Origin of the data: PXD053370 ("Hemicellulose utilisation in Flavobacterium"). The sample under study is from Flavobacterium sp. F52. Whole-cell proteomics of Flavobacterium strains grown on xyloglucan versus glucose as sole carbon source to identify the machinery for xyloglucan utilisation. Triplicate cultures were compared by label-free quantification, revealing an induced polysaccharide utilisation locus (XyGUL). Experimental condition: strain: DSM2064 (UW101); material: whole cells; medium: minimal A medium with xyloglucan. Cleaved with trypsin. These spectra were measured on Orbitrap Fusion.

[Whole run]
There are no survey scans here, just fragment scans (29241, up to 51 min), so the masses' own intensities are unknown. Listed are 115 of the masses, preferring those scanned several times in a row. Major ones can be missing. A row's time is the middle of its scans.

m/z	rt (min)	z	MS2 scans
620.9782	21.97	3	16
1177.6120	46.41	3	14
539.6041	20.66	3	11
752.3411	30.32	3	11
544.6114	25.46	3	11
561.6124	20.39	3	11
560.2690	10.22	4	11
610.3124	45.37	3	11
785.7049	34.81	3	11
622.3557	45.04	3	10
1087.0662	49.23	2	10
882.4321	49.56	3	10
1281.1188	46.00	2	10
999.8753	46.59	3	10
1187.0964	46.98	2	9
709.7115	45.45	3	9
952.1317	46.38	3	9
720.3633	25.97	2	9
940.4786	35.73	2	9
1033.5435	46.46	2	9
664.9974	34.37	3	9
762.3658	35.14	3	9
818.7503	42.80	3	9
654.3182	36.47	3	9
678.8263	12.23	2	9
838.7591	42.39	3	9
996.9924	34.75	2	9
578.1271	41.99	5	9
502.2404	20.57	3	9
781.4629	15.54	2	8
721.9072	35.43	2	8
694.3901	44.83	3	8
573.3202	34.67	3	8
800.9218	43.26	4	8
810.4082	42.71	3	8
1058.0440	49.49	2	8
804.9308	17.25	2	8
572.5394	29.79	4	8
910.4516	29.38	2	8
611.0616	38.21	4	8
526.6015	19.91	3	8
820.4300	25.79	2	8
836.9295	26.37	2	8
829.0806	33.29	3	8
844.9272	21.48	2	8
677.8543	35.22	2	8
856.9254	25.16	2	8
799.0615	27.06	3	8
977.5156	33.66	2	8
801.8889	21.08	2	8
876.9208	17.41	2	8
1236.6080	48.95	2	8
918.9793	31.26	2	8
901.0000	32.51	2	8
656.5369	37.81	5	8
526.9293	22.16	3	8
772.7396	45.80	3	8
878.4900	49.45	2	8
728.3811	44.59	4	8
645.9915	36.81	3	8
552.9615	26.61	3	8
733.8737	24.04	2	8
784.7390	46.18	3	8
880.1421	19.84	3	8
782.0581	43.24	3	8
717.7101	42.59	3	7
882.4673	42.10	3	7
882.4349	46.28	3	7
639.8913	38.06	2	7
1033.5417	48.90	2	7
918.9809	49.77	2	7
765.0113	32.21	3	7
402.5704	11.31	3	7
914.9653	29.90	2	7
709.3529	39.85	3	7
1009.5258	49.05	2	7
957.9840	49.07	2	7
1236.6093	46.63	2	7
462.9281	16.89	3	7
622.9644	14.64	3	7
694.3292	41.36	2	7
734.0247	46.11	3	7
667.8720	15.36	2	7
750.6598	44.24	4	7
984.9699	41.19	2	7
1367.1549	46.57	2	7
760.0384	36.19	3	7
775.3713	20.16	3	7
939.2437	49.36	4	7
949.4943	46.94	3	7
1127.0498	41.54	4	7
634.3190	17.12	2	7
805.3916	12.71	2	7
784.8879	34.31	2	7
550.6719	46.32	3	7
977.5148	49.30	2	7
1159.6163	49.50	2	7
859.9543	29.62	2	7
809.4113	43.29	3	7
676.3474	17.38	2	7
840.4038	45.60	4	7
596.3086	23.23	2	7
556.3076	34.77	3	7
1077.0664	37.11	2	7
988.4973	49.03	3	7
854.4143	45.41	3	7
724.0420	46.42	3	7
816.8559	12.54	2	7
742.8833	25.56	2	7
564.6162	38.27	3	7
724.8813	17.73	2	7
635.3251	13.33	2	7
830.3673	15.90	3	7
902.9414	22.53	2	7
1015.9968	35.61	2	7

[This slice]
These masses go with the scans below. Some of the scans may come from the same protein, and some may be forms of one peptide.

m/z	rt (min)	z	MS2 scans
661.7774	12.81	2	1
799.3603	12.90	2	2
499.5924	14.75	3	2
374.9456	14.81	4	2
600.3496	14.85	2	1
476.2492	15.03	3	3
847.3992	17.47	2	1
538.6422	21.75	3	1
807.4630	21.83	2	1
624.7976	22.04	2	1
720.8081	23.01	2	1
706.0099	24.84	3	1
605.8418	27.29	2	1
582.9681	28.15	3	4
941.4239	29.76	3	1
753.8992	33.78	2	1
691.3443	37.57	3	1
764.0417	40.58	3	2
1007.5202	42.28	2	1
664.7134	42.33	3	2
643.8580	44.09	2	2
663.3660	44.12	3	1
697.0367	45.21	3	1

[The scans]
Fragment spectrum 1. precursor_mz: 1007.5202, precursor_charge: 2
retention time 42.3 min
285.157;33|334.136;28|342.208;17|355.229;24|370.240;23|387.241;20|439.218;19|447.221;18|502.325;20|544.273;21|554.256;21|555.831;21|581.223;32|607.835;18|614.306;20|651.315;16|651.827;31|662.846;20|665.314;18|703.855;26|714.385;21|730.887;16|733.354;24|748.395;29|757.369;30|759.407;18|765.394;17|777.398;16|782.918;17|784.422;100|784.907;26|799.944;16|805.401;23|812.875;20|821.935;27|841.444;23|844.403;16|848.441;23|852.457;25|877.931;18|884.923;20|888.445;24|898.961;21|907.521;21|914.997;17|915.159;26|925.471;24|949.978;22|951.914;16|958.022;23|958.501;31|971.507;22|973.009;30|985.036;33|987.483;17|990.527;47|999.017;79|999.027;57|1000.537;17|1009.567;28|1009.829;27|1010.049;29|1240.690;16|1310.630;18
Ranking:
- GEFLPFMIGDKNYELLK (confidence 0.85)
- GEFIPFMIGDKNYELLK (confidence 0.05)
The I/L forms fit the peaks equally well.
Source protein: D-lactate dehydrogenase (NU08_0301, A0A444W4Y5, Flavobacterium anhuiense)
Peak annotations, taking the likeliest candidate: y13^2 at 784.42; parent-NH3^2 at 999.02; b3 at 334.14; b16-H2O^2 at 925.47; b5 at 544.27; y7 at 907.52; y4 at 502.33; b14-NH3^2 at 812.88; b4 at 447.22; b15^2 at 877.93

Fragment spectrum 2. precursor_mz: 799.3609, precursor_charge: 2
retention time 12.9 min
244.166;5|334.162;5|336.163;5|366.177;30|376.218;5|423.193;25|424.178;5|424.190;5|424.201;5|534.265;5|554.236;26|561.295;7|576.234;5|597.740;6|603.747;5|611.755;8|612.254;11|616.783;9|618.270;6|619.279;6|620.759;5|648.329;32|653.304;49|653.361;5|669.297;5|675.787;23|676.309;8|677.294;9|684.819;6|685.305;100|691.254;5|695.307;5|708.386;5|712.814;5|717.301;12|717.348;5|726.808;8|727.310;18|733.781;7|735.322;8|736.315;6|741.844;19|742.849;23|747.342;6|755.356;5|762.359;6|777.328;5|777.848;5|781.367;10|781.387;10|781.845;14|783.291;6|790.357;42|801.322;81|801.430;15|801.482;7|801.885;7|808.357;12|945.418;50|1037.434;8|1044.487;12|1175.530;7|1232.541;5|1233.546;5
Ranking:
- DIHGMVHC[Carbamidomethyl]SGGAQTK (confidence 0.99)
Source protein: Phosphoribosylformylglycinamidine cyclo-ligase (purM, A0AAC9CWS2, Flavobacterium anhuiense)
Peak annotations: y13^2 at 685.31; y9 at 945.42; b6 at 653.30; b7 at 790.36; y7 at 648.33; b3 at 366.18; b5 at 554.24; b4 at 423.19; b13^2 at 675.79; y14^2 at 741.84; b14-H2O^2 at 717.30; y10 at 1044.49; y8 at 808.36; b12^2 M+1 at 612.25; y12^2 at 616.78; b12^2 at 611.76; b9 at 1037.43; y13-H2O^2 at 676.31; y11 at 1175.53; y6 at 561.30; y12 M+1 at 1233.55; y3 at 376.22; b11^2 at 576.23; y12 at 1232.54

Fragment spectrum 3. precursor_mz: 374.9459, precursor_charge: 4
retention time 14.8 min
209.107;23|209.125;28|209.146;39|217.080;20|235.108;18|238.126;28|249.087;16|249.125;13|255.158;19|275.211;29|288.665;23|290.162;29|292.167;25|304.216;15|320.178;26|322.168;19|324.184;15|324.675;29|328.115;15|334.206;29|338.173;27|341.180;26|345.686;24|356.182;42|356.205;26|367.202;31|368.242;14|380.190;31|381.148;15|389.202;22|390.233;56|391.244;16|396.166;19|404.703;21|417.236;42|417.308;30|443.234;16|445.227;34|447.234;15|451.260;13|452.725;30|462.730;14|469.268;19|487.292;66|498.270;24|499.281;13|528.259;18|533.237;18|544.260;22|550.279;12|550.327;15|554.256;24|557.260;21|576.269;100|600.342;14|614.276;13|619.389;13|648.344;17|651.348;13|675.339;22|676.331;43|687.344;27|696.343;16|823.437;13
Ranking:
- AHVHMVTFSPDKK (confidence 0.99)
Peak annotations: b5 at 576.27; y4 at 487.29; y3 at 390.23; a4 at 417.24; b4 at 445.23; y2 at 275.21; b3-H2O at 290.16; b6^2 at 338.17; int(PDK) at 341.18; b2 at 209.11; b6 at 675.34; y4-H2O at 469.27

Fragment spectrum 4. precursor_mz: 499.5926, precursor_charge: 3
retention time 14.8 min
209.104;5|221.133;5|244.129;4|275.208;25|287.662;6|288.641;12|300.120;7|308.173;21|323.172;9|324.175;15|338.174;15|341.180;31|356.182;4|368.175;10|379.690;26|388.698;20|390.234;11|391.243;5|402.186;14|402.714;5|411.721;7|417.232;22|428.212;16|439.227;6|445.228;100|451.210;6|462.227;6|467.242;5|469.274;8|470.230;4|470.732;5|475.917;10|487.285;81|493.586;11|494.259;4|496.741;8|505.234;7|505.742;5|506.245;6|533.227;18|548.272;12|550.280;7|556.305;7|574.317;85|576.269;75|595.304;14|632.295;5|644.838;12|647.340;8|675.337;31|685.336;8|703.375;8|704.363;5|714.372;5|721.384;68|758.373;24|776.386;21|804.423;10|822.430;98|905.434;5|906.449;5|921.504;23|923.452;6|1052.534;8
The same neutral mass as scan 3, at another charge and at about the same time. The peaks in common include that scan's b2, b4, b5, b6, b6^2, y2, y3 and y4.
Ranking:
- AHVHMVTFSPDKK (confidence 0.99)
Peak annotations: b4 at 445.23; y7 at 822.43; y5 at 574.32; y4 at 487.29; b5 at 576.27; y6 at 721.38; b6 at 675.34; int(PDK) at 341.18; b7-H2O^2 at 379.69; y2 at 275.21; b7-H2O at 758.37; y8 at 921.50; a4 at 417.23; b7 at 776.39; b3 at 308.17; b7^2 at 388.70; int(SPDK) at 428.21; b6^2 at 338.17; y10^2 at 595.30; b5^2 at 288.64; y11^2 at 644.84; a5 at 548.27; y3 at 390.23; parent-H2O^3 at 493.59; y7-H2O at 804.42; int(VHM) at 368.18; y12^3 at 475.92; y6-H2O at 703.38; y9 at 1052.53; a6 at 647.34; y4-H2O at 469.27; b9-H2O^2 at 496.74; int(SPD) at 300.12; y7^2 at 411.72; int(HVHM) at 505.23; y5-H2O at 556.31; b9^2 M+1 at 506.25; b8 at 923.45; y5^2 at 287.66; b8^2 at 462.23; y7-H2O^2 at 402.71; int(VHMV) at 467.24; y6-NH3 at 704.36; b9^2 at 505.74; b2 at 209.10; b8-H2O at 905.43; int(DK) at 244.13

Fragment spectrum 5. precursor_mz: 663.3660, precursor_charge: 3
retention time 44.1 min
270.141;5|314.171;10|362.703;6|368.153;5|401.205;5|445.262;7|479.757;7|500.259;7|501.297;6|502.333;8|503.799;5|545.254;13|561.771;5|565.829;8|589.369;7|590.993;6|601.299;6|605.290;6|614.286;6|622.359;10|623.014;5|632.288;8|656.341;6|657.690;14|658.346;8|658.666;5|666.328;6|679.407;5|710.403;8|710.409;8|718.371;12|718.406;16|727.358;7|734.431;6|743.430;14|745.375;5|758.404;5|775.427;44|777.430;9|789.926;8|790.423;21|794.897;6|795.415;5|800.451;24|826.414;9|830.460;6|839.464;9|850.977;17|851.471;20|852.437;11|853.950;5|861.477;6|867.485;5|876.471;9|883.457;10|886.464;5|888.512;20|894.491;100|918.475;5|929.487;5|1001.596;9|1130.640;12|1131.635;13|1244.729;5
Ranking:
- SLSTNELIELLGESLNKK (confidence 0.99)
Peak annotations: y16^2 at 894.49; y7 at 775.43; y14^2 at 800.45; y8 at 888.51; y15^2 M+1 at 851.47; y15^2 at 850.98; y6 at 718.41; y13^2 at 743.43; parent-NH3^3 at 657.69; y10 M+1 at 1131.64; y10 at 1130.64; y11^2 at 622.36; y9 at 1001.60; y4 at 502.33; b6 at 632.29; y10^2 at 565.83; y5 at 589.37; b7-H2O at 727.36; y13-H2O^2 at 734.43; y9^2 at 501.30; b6-H2O at 614.29; b7 at 745.38; b3-H2O at 270.14; y7-NH3 at 758.40

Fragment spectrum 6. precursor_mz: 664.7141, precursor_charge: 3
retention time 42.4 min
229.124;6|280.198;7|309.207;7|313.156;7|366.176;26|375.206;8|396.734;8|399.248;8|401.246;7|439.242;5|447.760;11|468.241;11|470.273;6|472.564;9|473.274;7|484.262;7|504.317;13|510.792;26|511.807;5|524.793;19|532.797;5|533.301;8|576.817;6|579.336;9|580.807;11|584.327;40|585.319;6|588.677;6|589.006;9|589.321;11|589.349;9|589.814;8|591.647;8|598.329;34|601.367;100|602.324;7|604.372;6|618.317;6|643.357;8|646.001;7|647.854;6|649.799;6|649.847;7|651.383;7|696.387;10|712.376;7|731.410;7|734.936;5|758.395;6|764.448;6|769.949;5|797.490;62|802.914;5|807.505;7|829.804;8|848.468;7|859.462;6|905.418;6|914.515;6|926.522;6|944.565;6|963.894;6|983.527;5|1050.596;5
Ranking:
- DLHVIKDNLFPVPPLFK (confidence 0.90)
Source protein: Phosphoribosylformylglycinamidine cyclo-ligase (purM, A0AAC9CWS2, Flavobacterium anhuiense)
Peak annotations: y5 at 601.37; y7 at 797.49; b10^2 at 598.33; b3 at 366.18; b9^2 at 524.79; y4 at 504.32; b10-H2O^2 at 589.32; b12^2 at 696.39; y15^3 M+1 at 589.01; b10-NH3^2 at 589.81; y7^2 at 399.25; int(PVPPLF) at 651.38; y15^3 at 588.68; y13^2 at 764.45; y8 at 944.57; b16-H2O^2 at 914.52

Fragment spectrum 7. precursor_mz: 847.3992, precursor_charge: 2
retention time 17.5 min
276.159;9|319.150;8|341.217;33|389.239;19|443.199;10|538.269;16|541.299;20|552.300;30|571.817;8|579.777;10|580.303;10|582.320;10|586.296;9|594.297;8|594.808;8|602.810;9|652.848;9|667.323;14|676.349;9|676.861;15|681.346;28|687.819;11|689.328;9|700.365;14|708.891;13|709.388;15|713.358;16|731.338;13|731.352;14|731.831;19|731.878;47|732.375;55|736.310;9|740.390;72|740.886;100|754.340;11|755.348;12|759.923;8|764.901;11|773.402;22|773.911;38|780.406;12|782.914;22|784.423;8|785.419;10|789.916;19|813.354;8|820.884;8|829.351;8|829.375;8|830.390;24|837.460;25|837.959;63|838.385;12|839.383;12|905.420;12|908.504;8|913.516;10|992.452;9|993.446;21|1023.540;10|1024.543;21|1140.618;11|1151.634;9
Ranking:
- SVMAAEISTHEPEHR (confidence 0.90)
Source protein: cAMP-activated global transcriptional regulator CRP (crp, A0AAC9GH74, Flavobacterium anhuiense)
Peak annotations: y4 at 538.27; y5 at 667.32; parent-H2O^2 at 838.39; y7 at 905.42; y13^2 at 754.34; y8 at 992.45
Likely co-fragmented peptide: LVQAEKDKVEYLEK/2 at m/z 846.46, with b3 at 341.22; y3 at 389.24; b5 at 541.30; y4 at 552.30; y5 at 681.35; y6 at 780.41; b7 at 784.42; y7 at 908.50; b10 at 1140.62; y9 at 1151.63

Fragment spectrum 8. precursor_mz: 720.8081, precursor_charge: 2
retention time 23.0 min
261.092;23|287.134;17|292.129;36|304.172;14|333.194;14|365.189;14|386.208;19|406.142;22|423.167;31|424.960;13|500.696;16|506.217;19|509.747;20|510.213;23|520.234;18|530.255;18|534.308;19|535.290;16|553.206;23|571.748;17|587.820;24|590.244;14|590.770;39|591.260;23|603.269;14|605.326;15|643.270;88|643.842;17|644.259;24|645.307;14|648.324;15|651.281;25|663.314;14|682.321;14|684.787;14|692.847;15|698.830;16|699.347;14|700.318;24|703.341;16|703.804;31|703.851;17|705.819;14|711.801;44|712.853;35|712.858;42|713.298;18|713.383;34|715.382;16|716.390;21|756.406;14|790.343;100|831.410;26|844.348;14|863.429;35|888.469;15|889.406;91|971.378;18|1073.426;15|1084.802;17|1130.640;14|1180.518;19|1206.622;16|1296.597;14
Ranking:
- EMYQVFNC[Carbamidomethyl]GHR (confidence 0.90)
Source protein: Phosphoribosylformylglycinamidine cyclo-ligase (purM, A0AAC9CWS2, Flavobacterium anhuiense)
Peak annotations: y6 at 790.34; y7 at 889.41; y5 at 643.27; parent-H2O^2 at 711.80; y9^2 at 590.77; int(MYQ) at 423.17; b5 at 651.28; b2 at 261.09; b3-H2O at 406.14; y9 at 1180.52

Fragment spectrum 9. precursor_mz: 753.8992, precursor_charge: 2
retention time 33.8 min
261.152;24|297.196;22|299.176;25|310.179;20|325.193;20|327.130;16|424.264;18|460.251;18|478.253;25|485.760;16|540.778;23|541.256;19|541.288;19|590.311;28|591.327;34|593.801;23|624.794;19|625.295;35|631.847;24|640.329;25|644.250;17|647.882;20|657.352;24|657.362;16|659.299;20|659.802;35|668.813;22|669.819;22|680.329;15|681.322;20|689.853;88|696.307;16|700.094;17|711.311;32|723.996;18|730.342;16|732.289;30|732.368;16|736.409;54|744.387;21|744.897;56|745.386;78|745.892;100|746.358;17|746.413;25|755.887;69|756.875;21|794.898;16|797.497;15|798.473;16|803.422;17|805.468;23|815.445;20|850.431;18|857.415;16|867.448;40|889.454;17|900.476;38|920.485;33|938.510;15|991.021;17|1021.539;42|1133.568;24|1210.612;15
Ranking:
- KPAYFSYYLLNK (confidence 0.99)
Peak annotations: parent-NH3^2 M+1 at 745.89; y11^2 at 689.85; parent-NH3^2 at 745.39; parent-H2O^2 at 744.90; y7 at 900.48; b9 at 1133.57; y2 at 261.15; b3 at 297.20; b4 at 460.25; b7 at 857.42; y9 at 1210.61

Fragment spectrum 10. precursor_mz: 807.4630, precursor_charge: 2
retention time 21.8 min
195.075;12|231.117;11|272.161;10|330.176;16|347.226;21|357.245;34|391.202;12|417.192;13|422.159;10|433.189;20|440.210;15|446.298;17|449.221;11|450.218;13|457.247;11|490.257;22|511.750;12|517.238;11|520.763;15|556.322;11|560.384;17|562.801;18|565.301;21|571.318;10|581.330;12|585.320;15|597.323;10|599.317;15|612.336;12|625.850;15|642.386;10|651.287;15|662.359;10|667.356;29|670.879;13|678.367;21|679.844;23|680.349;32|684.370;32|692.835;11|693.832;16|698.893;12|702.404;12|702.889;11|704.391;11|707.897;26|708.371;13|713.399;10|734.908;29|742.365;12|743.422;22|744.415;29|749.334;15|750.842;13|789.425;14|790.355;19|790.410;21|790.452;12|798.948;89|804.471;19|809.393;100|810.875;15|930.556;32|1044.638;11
Ranking:
- KAEQNLKNELVSLK (confidence 0.90)
Peak annotations: parent-NH3^2 at 798.95; b6 at 684.37; y8 at 930.56; y13-NH3^2 at 734.91; y12^2 at 707.90; y13^2 at 743.42; y3 at 347.23; y4 at 446.30; b11-NH3^2 at 625.85; b4-NH3 at 440.21; y12-H2O^2 at 698.89; b4 at 457.25

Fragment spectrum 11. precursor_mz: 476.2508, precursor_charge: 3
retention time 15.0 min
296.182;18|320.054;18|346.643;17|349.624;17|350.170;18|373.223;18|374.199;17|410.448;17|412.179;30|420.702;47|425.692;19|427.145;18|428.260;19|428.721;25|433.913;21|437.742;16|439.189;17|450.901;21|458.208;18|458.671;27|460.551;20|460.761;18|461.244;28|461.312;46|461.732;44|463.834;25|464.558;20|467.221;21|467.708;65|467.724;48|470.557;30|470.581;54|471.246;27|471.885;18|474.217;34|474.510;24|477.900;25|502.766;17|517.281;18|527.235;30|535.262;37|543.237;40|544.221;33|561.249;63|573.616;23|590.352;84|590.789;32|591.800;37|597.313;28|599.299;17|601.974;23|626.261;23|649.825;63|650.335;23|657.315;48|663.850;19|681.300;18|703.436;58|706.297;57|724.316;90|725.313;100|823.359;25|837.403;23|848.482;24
Ranking:
- KTDESYLESVKK (confidence 0.99)
Peak annotations: b6 at 724.32; y5 at 590.35; b5 at 561.25; y11^2 at 649.83; y6 at 703.44; b6-H2O at 706.30; parent-NH3^3 at 470.58; y4 at 461.31; b5-H2O at 543.24; b4 at 474.22; b5-NH3 at 544.22; y10-NH3^2 at 590.79; b9^2 at 527.24; y7-H2O at 848.48; b7 at 837.40; y10^2 at 599.30

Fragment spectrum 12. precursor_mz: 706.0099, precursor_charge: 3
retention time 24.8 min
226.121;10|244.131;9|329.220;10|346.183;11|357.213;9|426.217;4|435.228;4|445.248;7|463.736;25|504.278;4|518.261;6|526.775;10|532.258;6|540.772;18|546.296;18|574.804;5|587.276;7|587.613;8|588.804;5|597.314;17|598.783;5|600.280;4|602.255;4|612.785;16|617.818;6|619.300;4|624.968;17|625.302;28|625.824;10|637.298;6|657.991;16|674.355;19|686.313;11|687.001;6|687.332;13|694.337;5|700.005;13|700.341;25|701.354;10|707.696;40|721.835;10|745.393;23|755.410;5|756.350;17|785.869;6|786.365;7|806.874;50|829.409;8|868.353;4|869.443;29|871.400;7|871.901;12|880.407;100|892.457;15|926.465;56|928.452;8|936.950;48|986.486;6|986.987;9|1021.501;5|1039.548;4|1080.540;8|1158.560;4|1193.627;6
Ranking:
- GSVIFTTHDHEFAQTVGNR (confidence 0.85)
- GSVLFTTHDHEFAQTVGNR (confidence 0.15)
The I/L forms fit the peaks equally well.
Source protein: ATPase components of ABC transporters with duplicated ATPase domains (SAMN02927916_2555, A0ABY0LSH1, Flavobacterium anhuiense)
Peak annotations, taking the likeliest candidate: y15^2 at 880.41; y14^2 at 806.87; y16^2 at 936.95; y16^3 M+1 at 625.30; parent-NH3^3 at 700.34; y7 at 745.39; y6 at 674.36; y5 at 546.30; y13^2 at 756.35; y16^3 at 624.97; b11^2 at 612.79; y17^3 at 657.99; y8 at 892.46; y18^3 M+1 at 687.33; parent-H2O^3 at 700.01; y15-NH3^2 at 871.90; y3 at 346.18; b12^2 at 686.31; b13^2 at 721.84; b3-H2O at 226.12; a4 at 329.22; b3 at 244.13; y17^2 M+1 at 986.99; b4 at 357.21; y15-H2O^2 at 871.40; y4 at 445.25; b14^2 M+1 at 786.37; b14^2 at 785.87; y11^2 at 637.30; y17^2 at 986.49; y18^3 at 687.00; y9 at 1021.50; y10 at 1158.56; b5 at 504.28

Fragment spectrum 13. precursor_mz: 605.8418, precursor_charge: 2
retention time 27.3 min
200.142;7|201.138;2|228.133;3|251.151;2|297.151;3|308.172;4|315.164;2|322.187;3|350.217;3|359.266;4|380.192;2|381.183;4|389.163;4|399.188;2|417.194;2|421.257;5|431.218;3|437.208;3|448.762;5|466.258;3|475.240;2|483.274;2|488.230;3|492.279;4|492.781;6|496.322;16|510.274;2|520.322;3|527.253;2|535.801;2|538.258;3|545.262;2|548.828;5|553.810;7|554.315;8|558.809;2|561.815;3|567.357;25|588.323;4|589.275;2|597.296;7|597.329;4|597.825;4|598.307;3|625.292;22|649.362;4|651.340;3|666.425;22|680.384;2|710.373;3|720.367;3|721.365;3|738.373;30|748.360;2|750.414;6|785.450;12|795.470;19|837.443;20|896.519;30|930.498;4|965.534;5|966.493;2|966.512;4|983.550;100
Ranking:
- NISTEVAHLVK (confidence 0.70)
- NLSTEVAHLVK (confidence 0.25)
The I/L forms fit the peaks equally well.
Source protein: D-lactate dehydrogenase (NU08_0301, A0A444W4Y5, Flavobacterium anhuiense)
Peak annotations, taking the likeliest candidate: y9 at 983.55; y8 at 896.52; y5 at 567.36; y6 at 666.43; y7 at 795.47; y4 at 496.32; a2 at 200.14; y9-H2O at 965.53; y10^2 at 548.83; y8^2 at 448.76; int(VAHL) at 421.26; y9^2 at 492.28; y3 at 359.27; int(VAH) at 308.17; parent-NH3^2 at 597.33; y9-NH3 at 966.51; b2 at 228.13; int(HLV) at 350.22; int(AHL) at 322.19; b3-H2O at 297.15; b4-NH3 at 399.19; b5-H2O at 527.25; int(STEV) at 417.19; b3 at 315.16; y9-H2O^2 at 483.27; int(HL) at 251.15; b5 at 545.26

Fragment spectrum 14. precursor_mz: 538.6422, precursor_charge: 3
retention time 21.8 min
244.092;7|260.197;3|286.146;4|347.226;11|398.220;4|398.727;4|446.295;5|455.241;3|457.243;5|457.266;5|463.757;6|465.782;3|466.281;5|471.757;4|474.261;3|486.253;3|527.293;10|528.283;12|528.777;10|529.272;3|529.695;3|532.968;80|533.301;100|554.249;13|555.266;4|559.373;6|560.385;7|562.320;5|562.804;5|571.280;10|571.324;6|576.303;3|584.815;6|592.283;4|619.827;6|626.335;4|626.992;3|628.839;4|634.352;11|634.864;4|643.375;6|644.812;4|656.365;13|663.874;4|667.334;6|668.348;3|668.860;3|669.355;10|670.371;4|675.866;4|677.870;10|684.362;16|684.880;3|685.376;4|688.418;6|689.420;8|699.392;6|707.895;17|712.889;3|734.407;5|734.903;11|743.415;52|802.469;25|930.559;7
Same neutral mass as scan 10, at another charge and at about the same time. Shared peaks include that scan's b4, b6, y3, y4, y8, y12^2 and y13^2.
Ranking:
- KAEQNLKNELVSLK (confidence 0.99)
Peak annotations: parent-NH3^3 M+1 at 533.30; parent-NH3^3 at 532.97; y13^2 at 743.42; y7 at 802.47; y12^2 at 707.90; b6 at 684.36; b5-NH3 at 554.25; b9^2 at 528.28; b11^2 at 634.35; y3 at 347.23; y13-NH3^2 at 734.90; b5 at 571.28; b12^2 at 677.87; b12-NH3^2 at 669.36; y8 at 930.56; int(NE) at 244.09; b6-NH3 at 667.33; b10^2 at 584.82; y11^2 at 643.38; b8^2 at 463.76; y5 at 559.37; y6 at 688.42; y12-NH3^2 at 699.39; b4 at 457.24; b13^2 at 734.41; y8-NH3^2 at 457.27; y4 at 446.30; b5^2 at 286.15; y11-NH3^2 at 634.86; b7-NH3^2 at 398.22; b8-NH3^2 at 455.24; b10-NH3^2 at 576.30; y2 at 260.20; y8^2 at 465.78; b12-H2O^2 at 668.86

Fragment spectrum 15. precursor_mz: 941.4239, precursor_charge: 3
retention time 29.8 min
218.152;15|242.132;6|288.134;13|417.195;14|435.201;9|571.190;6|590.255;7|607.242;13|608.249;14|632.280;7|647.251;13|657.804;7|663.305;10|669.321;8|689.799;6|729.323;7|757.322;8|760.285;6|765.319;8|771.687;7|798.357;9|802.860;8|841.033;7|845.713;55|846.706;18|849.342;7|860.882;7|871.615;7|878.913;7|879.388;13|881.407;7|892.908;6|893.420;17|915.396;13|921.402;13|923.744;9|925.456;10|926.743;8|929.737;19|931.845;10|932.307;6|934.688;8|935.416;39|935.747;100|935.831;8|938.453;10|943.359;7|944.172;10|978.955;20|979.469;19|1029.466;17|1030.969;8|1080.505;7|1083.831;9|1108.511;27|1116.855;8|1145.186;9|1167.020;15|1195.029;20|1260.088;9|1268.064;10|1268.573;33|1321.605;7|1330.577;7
Ranking:
- WTFGDGTTGDGTTVTHTYNAAGTYEAK (confidence 0.90)
Peak annotations: parent-NH3^3 at 935.75; y25^3 at 845.71; parent-H2O^3 at 935.42; y22^2 at 1108.51; y19^2 at 978.96; y20^2 at 1029.47; y2 at 218.15; b3-H2O at 417.20; b5 at 607.24; b2 at 288.13; y12^2 at 663.31; y25^2 at 1268.06; b3 at 435.20; b7 at 765.32

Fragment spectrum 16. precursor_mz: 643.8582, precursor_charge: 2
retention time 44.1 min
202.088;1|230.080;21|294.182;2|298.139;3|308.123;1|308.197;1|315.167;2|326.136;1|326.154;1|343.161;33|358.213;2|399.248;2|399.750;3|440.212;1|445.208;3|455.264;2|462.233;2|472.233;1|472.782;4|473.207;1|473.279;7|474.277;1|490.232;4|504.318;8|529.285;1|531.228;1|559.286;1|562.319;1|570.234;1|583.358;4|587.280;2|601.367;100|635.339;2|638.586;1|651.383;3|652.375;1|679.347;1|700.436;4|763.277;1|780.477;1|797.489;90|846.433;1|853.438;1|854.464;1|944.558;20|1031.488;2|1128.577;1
Against scan 6, this peptide measures about 705.42 Da lighter. The peaks in common include scan 6's y4, y5, y7, y7^2 and y8.
Ranking:
- DNLFPVPPLFK (confidence 0.99)
Source protein: Phosphoribosylformylglycinamidine cyclo-ligase (purM, A0AAC9CWS2, Flavobacterium anhuiense)
Peak annotations: y5 at 601.37; y7 at 797.49; b3 at 343.16; b2 at 230.08; y8 at 944.56; y4 at 504.32; y6 at 700.44; b4 at 490.23; y8^2 at 472.78; int(PVPPLF) at 651.38; a3 at 315.17; y7^2 at 399.25; int(PPLF) at 455.26; b5 at 587.28; int(LFP) at 358.21; y2 at 294.18; a4 at 462.23; parent-NH3^2 at 635.34; b4-NH3 at 473.21; b3-NH3 at 326.14; int(PPL) at 308.20; a5 at 559.29

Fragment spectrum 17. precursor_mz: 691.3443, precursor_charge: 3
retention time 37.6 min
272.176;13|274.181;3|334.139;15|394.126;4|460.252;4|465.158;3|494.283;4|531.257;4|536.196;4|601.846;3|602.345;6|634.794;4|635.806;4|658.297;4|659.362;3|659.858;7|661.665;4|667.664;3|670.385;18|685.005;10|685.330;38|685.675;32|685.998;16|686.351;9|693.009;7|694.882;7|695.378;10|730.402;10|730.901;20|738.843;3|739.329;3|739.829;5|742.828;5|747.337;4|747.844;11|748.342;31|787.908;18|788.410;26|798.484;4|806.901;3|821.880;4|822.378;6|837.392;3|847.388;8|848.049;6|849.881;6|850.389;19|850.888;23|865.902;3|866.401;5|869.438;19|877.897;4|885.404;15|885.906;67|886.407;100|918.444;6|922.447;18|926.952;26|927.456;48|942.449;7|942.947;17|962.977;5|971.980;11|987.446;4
Ranking: no confident match

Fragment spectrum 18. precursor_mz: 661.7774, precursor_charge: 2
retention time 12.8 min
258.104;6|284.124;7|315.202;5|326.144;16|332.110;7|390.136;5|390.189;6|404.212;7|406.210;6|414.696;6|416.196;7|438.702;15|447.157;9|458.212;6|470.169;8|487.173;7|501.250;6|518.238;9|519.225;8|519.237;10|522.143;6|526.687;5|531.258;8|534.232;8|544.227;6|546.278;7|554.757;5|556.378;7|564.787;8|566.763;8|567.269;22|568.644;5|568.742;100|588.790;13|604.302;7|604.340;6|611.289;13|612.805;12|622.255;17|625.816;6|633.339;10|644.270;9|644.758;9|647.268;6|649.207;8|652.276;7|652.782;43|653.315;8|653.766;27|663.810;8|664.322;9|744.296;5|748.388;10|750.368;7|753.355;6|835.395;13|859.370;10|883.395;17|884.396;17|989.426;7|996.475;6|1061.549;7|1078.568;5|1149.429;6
Ranking:
- ADMESDRPMDR (confidence 0.90)
Source protein: Transcription-repair-coupling factor (mfd, A0ABY0LAE3, Flavobacterium anhuiense)
Peak annotations: y9^2 at 568.74; y7^2 at 438.70; y7-NH3 at 859.37; y4 at 518.24; b4 at 447.16; b6 at 649.21; int(ESD) at 332.11
Likely co-fragmented peptide: QDNESDVQQMK/2 at m/z 661.29, with y3 at 406.21; b4 at 487.17; y5 at 633.34; y7 at 835.40

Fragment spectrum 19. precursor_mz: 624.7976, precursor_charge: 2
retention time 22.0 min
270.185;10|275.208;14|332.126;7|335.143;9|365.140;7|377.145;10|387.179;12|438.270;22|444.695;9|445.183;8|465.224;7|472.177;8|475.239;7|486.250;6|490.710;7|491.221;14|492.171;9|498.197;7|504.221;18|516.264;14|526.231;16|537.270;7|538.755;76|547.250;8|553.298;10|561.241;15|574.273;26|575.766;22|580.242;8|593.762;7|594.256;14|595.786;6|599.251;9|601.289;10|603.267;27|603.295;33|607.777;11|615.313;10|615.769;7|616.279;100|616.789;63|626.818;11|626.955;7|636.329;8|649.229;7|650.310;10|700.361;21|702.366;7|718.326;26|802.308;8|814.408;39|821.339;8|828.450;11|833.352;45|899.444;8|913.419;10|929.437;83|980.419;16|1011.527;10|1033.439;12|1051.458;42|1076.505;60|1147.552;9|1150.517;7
Ranking:
- TAFDNFDYKK (confidence 0.99)
Source protein: DNA-3-methyladenine glycosylase I (tag, A0AAC9GHC6, Flavobacterium anhuiense)
Peak annotations: parent-NH3^2 at 616.28; y7 at 929.44; y8^2 at 538.76; y8 at 1076.51; y6 at 814.41; y9^2 at 574.27; y3 at 438.27; y5 at 700.36; y2 at 275.21; int(FDN) at 377.15; y4 at 553.30; int(DNFD) at 492.17; y9 at 1147.55; y7^2 at 465.22

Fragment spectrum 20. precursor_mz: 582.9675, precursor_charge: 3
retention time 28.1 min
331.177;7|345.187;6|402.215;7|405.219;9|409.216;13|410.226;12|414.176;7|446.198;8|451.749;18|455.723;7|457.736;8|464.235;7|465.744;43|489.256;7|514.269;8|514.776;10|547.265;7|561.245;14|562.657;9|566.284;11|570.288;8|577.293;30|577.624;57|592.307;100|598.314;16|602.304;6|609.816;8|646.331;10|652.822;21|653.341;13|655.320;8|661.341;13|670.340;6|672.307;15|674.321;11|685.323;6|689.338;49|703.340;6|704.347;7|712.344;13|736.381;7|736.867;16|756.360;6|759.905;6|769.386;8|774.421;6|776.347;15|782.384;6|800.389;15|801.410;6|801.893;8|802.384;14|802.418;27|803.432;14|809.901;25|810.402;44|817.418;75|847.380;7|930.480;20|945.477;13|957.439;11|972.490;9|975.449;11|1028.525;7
Ranking:
- KFEFHIQPQPSFNK (confidence 0.99)
Source protein: Transcription-repair-coupling factor (mfd, A0ABY0LAE3, Flavobacterium anhuiense)
Peak annotations: y5 at 592.31; y7 at 817.42; parent-NH3^3 M+1 at 577.62; b5 at 689.34; y13^2 M+1 at 810.40; b7^2 at 465.74; parent-NH3^3 at 577.29; b6 at 802.42; y13^2 at 809.90; b7 at 930.48; y10^2 at 598.31; y7-NH3 at 800.39; b5-NH3 at 672.31; int(FEFH) at 561.25; y7^2 at 409.22; b11-H2O^2 at 661.34; y8 at 945.48; b8^2 M+1 at 514.78; b8^2 at 514.27; int(EFH) at 414.18; y8-H2O^2 at 464.24; b11^2 at 670.34; y6-NH3 at 703.34

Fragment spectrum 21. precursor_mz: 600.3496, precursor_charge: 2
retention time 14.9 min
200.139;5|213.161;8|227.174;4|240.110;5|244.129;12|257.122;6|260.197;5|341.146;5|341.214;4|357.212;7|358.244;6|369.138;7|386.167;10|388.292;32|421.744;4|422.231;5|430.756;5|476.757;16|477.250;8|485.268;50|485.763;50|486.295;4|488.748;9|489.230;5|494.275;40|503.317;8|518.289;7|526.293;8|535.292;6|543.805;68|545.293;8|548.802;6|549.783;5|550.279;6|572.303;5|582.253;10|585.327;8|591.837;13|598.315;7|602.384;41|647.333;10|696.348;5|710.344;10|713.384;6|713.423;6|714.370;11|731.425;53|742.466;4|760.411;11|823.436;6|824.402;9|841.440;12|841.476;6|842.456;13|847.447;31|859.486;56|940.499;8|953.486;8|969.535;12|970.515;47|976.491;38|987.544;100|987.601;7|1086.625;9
Ranking:
- IVQQEVDKIK (confidence 0.99)
Peak annotations: y8 at 987.54; y9^2 at 543.81; y7 at 859.49; y6 at 731.43; y8-H2O^2 at 485.27; y8-NH3^2 at 485.76; y8-NH3 at 970.52; y5 at 602.38; y8^2 at 494.28; y3 at 388.29; y7-NH3 at 842.46; parent-NH3^2 at 591.84; int(DK) at 244.13; y8-H2O at 969.54; int(QQE) at 386.17; y9 at 1086.63; b2 at 213.16; y4 at 503.32; b8 at 940.50; b9-H2O^2 at 518.29; y6-H2O^2 at 357.21; b5 at 598.32; y6-H2O at 713.42; int(QQ) at 257.12; y9-NH3^2 at 535.29; y7-H2O at 841.48; y2 at 260.20; y4-NH3 at 486.30; b3 at 341.21

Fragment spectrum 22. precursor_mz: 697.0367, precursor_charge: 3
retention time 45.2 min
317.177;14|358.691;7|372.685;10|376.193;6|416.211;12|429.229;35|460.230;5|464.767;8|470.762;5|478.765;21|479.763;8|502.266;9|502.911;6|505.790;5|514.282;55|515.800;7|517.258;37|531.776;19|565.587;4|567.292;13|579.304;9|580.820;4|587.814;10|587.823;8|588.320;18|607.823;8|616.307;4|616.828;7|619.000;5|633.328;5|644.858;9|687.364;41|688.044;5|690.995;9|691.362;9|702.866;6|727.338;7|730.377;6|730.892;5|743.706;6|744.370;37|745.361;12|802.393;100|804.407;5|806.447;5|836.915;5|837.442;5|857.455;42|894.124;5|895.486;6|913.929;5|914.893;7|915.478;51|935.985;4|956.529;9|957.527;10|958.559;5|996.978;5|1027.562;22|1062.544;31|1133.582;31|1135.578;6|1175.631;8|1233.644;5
Ranking:
- KEIMNQIVAFLDGITGPDK (confidence 0.99)
Peak annotations: y8 at 802.39; b9^2 at 514.28; y9 at 915.48; b7 at 857.46; y7 at 687.36; b6 at 744.37; y5 at 517.26; b7^2 at 429.23; y11 at 1133.58; y10 at 1062.54; b9 at 1027.56; b8^2 at 478.77; y10^2 at 531.78; y11^2 at 567.29; y4 at 416.21; b8 M+1 at 957.53; b10^2 at 587.81; b6^2 at 372.69; b8 at 956.53; parent-NH3^3 at 691.36; b4 at 502.27; b10-NH3^2 at 579.30; y12-H2O^2 at 607.82; b6-NH3 at 727.34; y12^2 at 616.83; b13^2 at 730.38; b15^2 at 837.44; b5 at 616.31

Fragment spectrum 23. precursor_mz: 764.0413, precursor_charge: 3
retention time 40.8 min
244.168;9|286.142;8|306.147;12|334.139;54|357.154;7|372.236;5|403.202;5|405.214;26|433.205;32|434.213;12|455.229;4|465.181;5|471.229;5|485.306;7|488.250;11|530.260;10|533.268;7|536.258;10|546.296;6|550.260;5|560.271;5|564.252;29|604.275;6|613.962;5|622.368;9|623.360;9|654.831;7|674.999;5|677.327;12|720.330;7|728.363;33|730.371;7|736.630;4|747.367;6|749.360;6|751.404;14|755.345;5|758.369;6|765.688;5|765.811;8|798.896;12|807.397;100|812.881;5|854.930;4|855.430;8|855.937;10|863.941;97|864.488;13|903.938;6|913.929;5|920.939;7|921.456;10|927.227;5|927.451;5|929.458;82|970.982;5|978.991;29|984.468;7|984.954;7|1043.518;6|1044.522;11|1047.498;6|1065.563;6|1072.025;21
Ranking:
- FGEVMLSAFNENSLEHLQPK (confidence 0.99)
Peak annotations: y14^2 at 807.40; y15^2 at 863.94; y16^2 at 929.46; b3 at 334.14; y12^2 at 728.36; b4 at 433.21; y17^2 at 978.99; b5 at 564.25; a4 at 405.21; y19^2 at 1072.03; y6 at 751.40; y7 at 864.49; y14-NH3^2 at 798.90; b6 at 677.33; a3 at 306.15; y15-NH3^2 M+1 at 855.94; y2 at 244.17; y5 at 622.37; y15-NH3^2 at 855.43; y16-NH3^2 at 920.94; y11^2 at 654.83; y4 at 485.31; parent-NH3^3 at 758.37; y18^2 at 1043.52; y9 at 1065.56; int(MLSA) at 403.20; y15-H2O^2 at 854.93

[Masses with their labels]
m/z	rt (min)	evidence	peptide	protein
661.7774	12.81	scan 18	ADMESDRPMDR	mfd
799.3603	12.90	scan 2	DIHGMVHC[Carbamidomethyl]SGGAQTK	purM
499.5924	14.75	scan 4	AHVHMVTFSPDKK	-
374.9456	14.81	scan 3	AHVHMVTFSPDKK	-
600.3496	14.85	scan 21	IVQQEVDKIK	-
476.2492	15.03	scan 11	KTDESYLESVKK	-
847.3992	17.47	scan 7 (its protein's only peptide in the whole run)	SVMAAEISTHEPEHR	crp (rests on one peptide)
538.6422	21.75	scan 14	KAEQNLKNELVSLK	-
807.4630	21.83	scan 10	KAEQNLKNELVSLK	-
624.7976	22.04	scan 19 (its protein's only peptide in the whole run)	TAFDNFDYKK	tag (rests on one peptide)
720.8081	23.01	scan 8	EMYQVFNC[Carbamidomethyl]GHR	purM
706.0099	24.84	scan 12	GSVIFTTHDHEFAQTVGNR	ATPase components of ABC transporters with duplicated ATPase domains (A0ABY0LSH1)
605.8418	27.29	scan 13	NISTEVAHLVK (I or L uncertain)	D-lactate dehydrogenase (A0A444W4Y5)
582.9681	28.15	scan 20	KFEFHIQPQPSFNK	mfd
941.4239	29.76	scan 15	WTFGDGTTGDGTTVTHTYNAAGTYEAK	-
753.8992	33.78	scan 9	KPAYFSYYLLNK	-
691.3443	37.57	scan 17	no label	-
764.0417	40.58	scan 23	FGEVMLSAFNENSLEHLQPK	-
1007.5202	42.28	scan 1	GEFLPFMIGDKNYELLK	D-lactate dehydrogenase (A0A444W4Y5)
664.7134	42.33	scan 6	DLHVIKDNLFPVPPLFK	purM
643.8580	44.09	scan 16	DNLFPVPPLFK	purM
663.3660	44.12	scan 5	SLSTNELIELLGESLNKK	-
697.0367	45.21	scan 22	KEIMNQIVAFLDGITGPDK	-

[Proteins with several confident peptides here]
- Scans 1 and 13: 2 peptides of D-lactate dehydrogenase (NU08_0301, A0A444W4Y5, Flavobacterium anhuiense). These scans cover residues 465-475 and 492-508 of its 971 residues.
- Scans 2, 6, 8 and 16: 4 peptides of Phosphoribosylformylglycinamidine cyclo-ligase (purM, A0AAC9CWS2, Flavobacterium anhuiense). These scans cover residues 284-298, 305-321 and 333-343 of its 392 residues.
- Scans 18 and 20: 2 peptides of Transcription-repair-coupling factor (mfd, A0ABY0LAE3, Flavobacterium anhuiense). These scans cover residues 321-334 and 575-585 of its 1121 residues.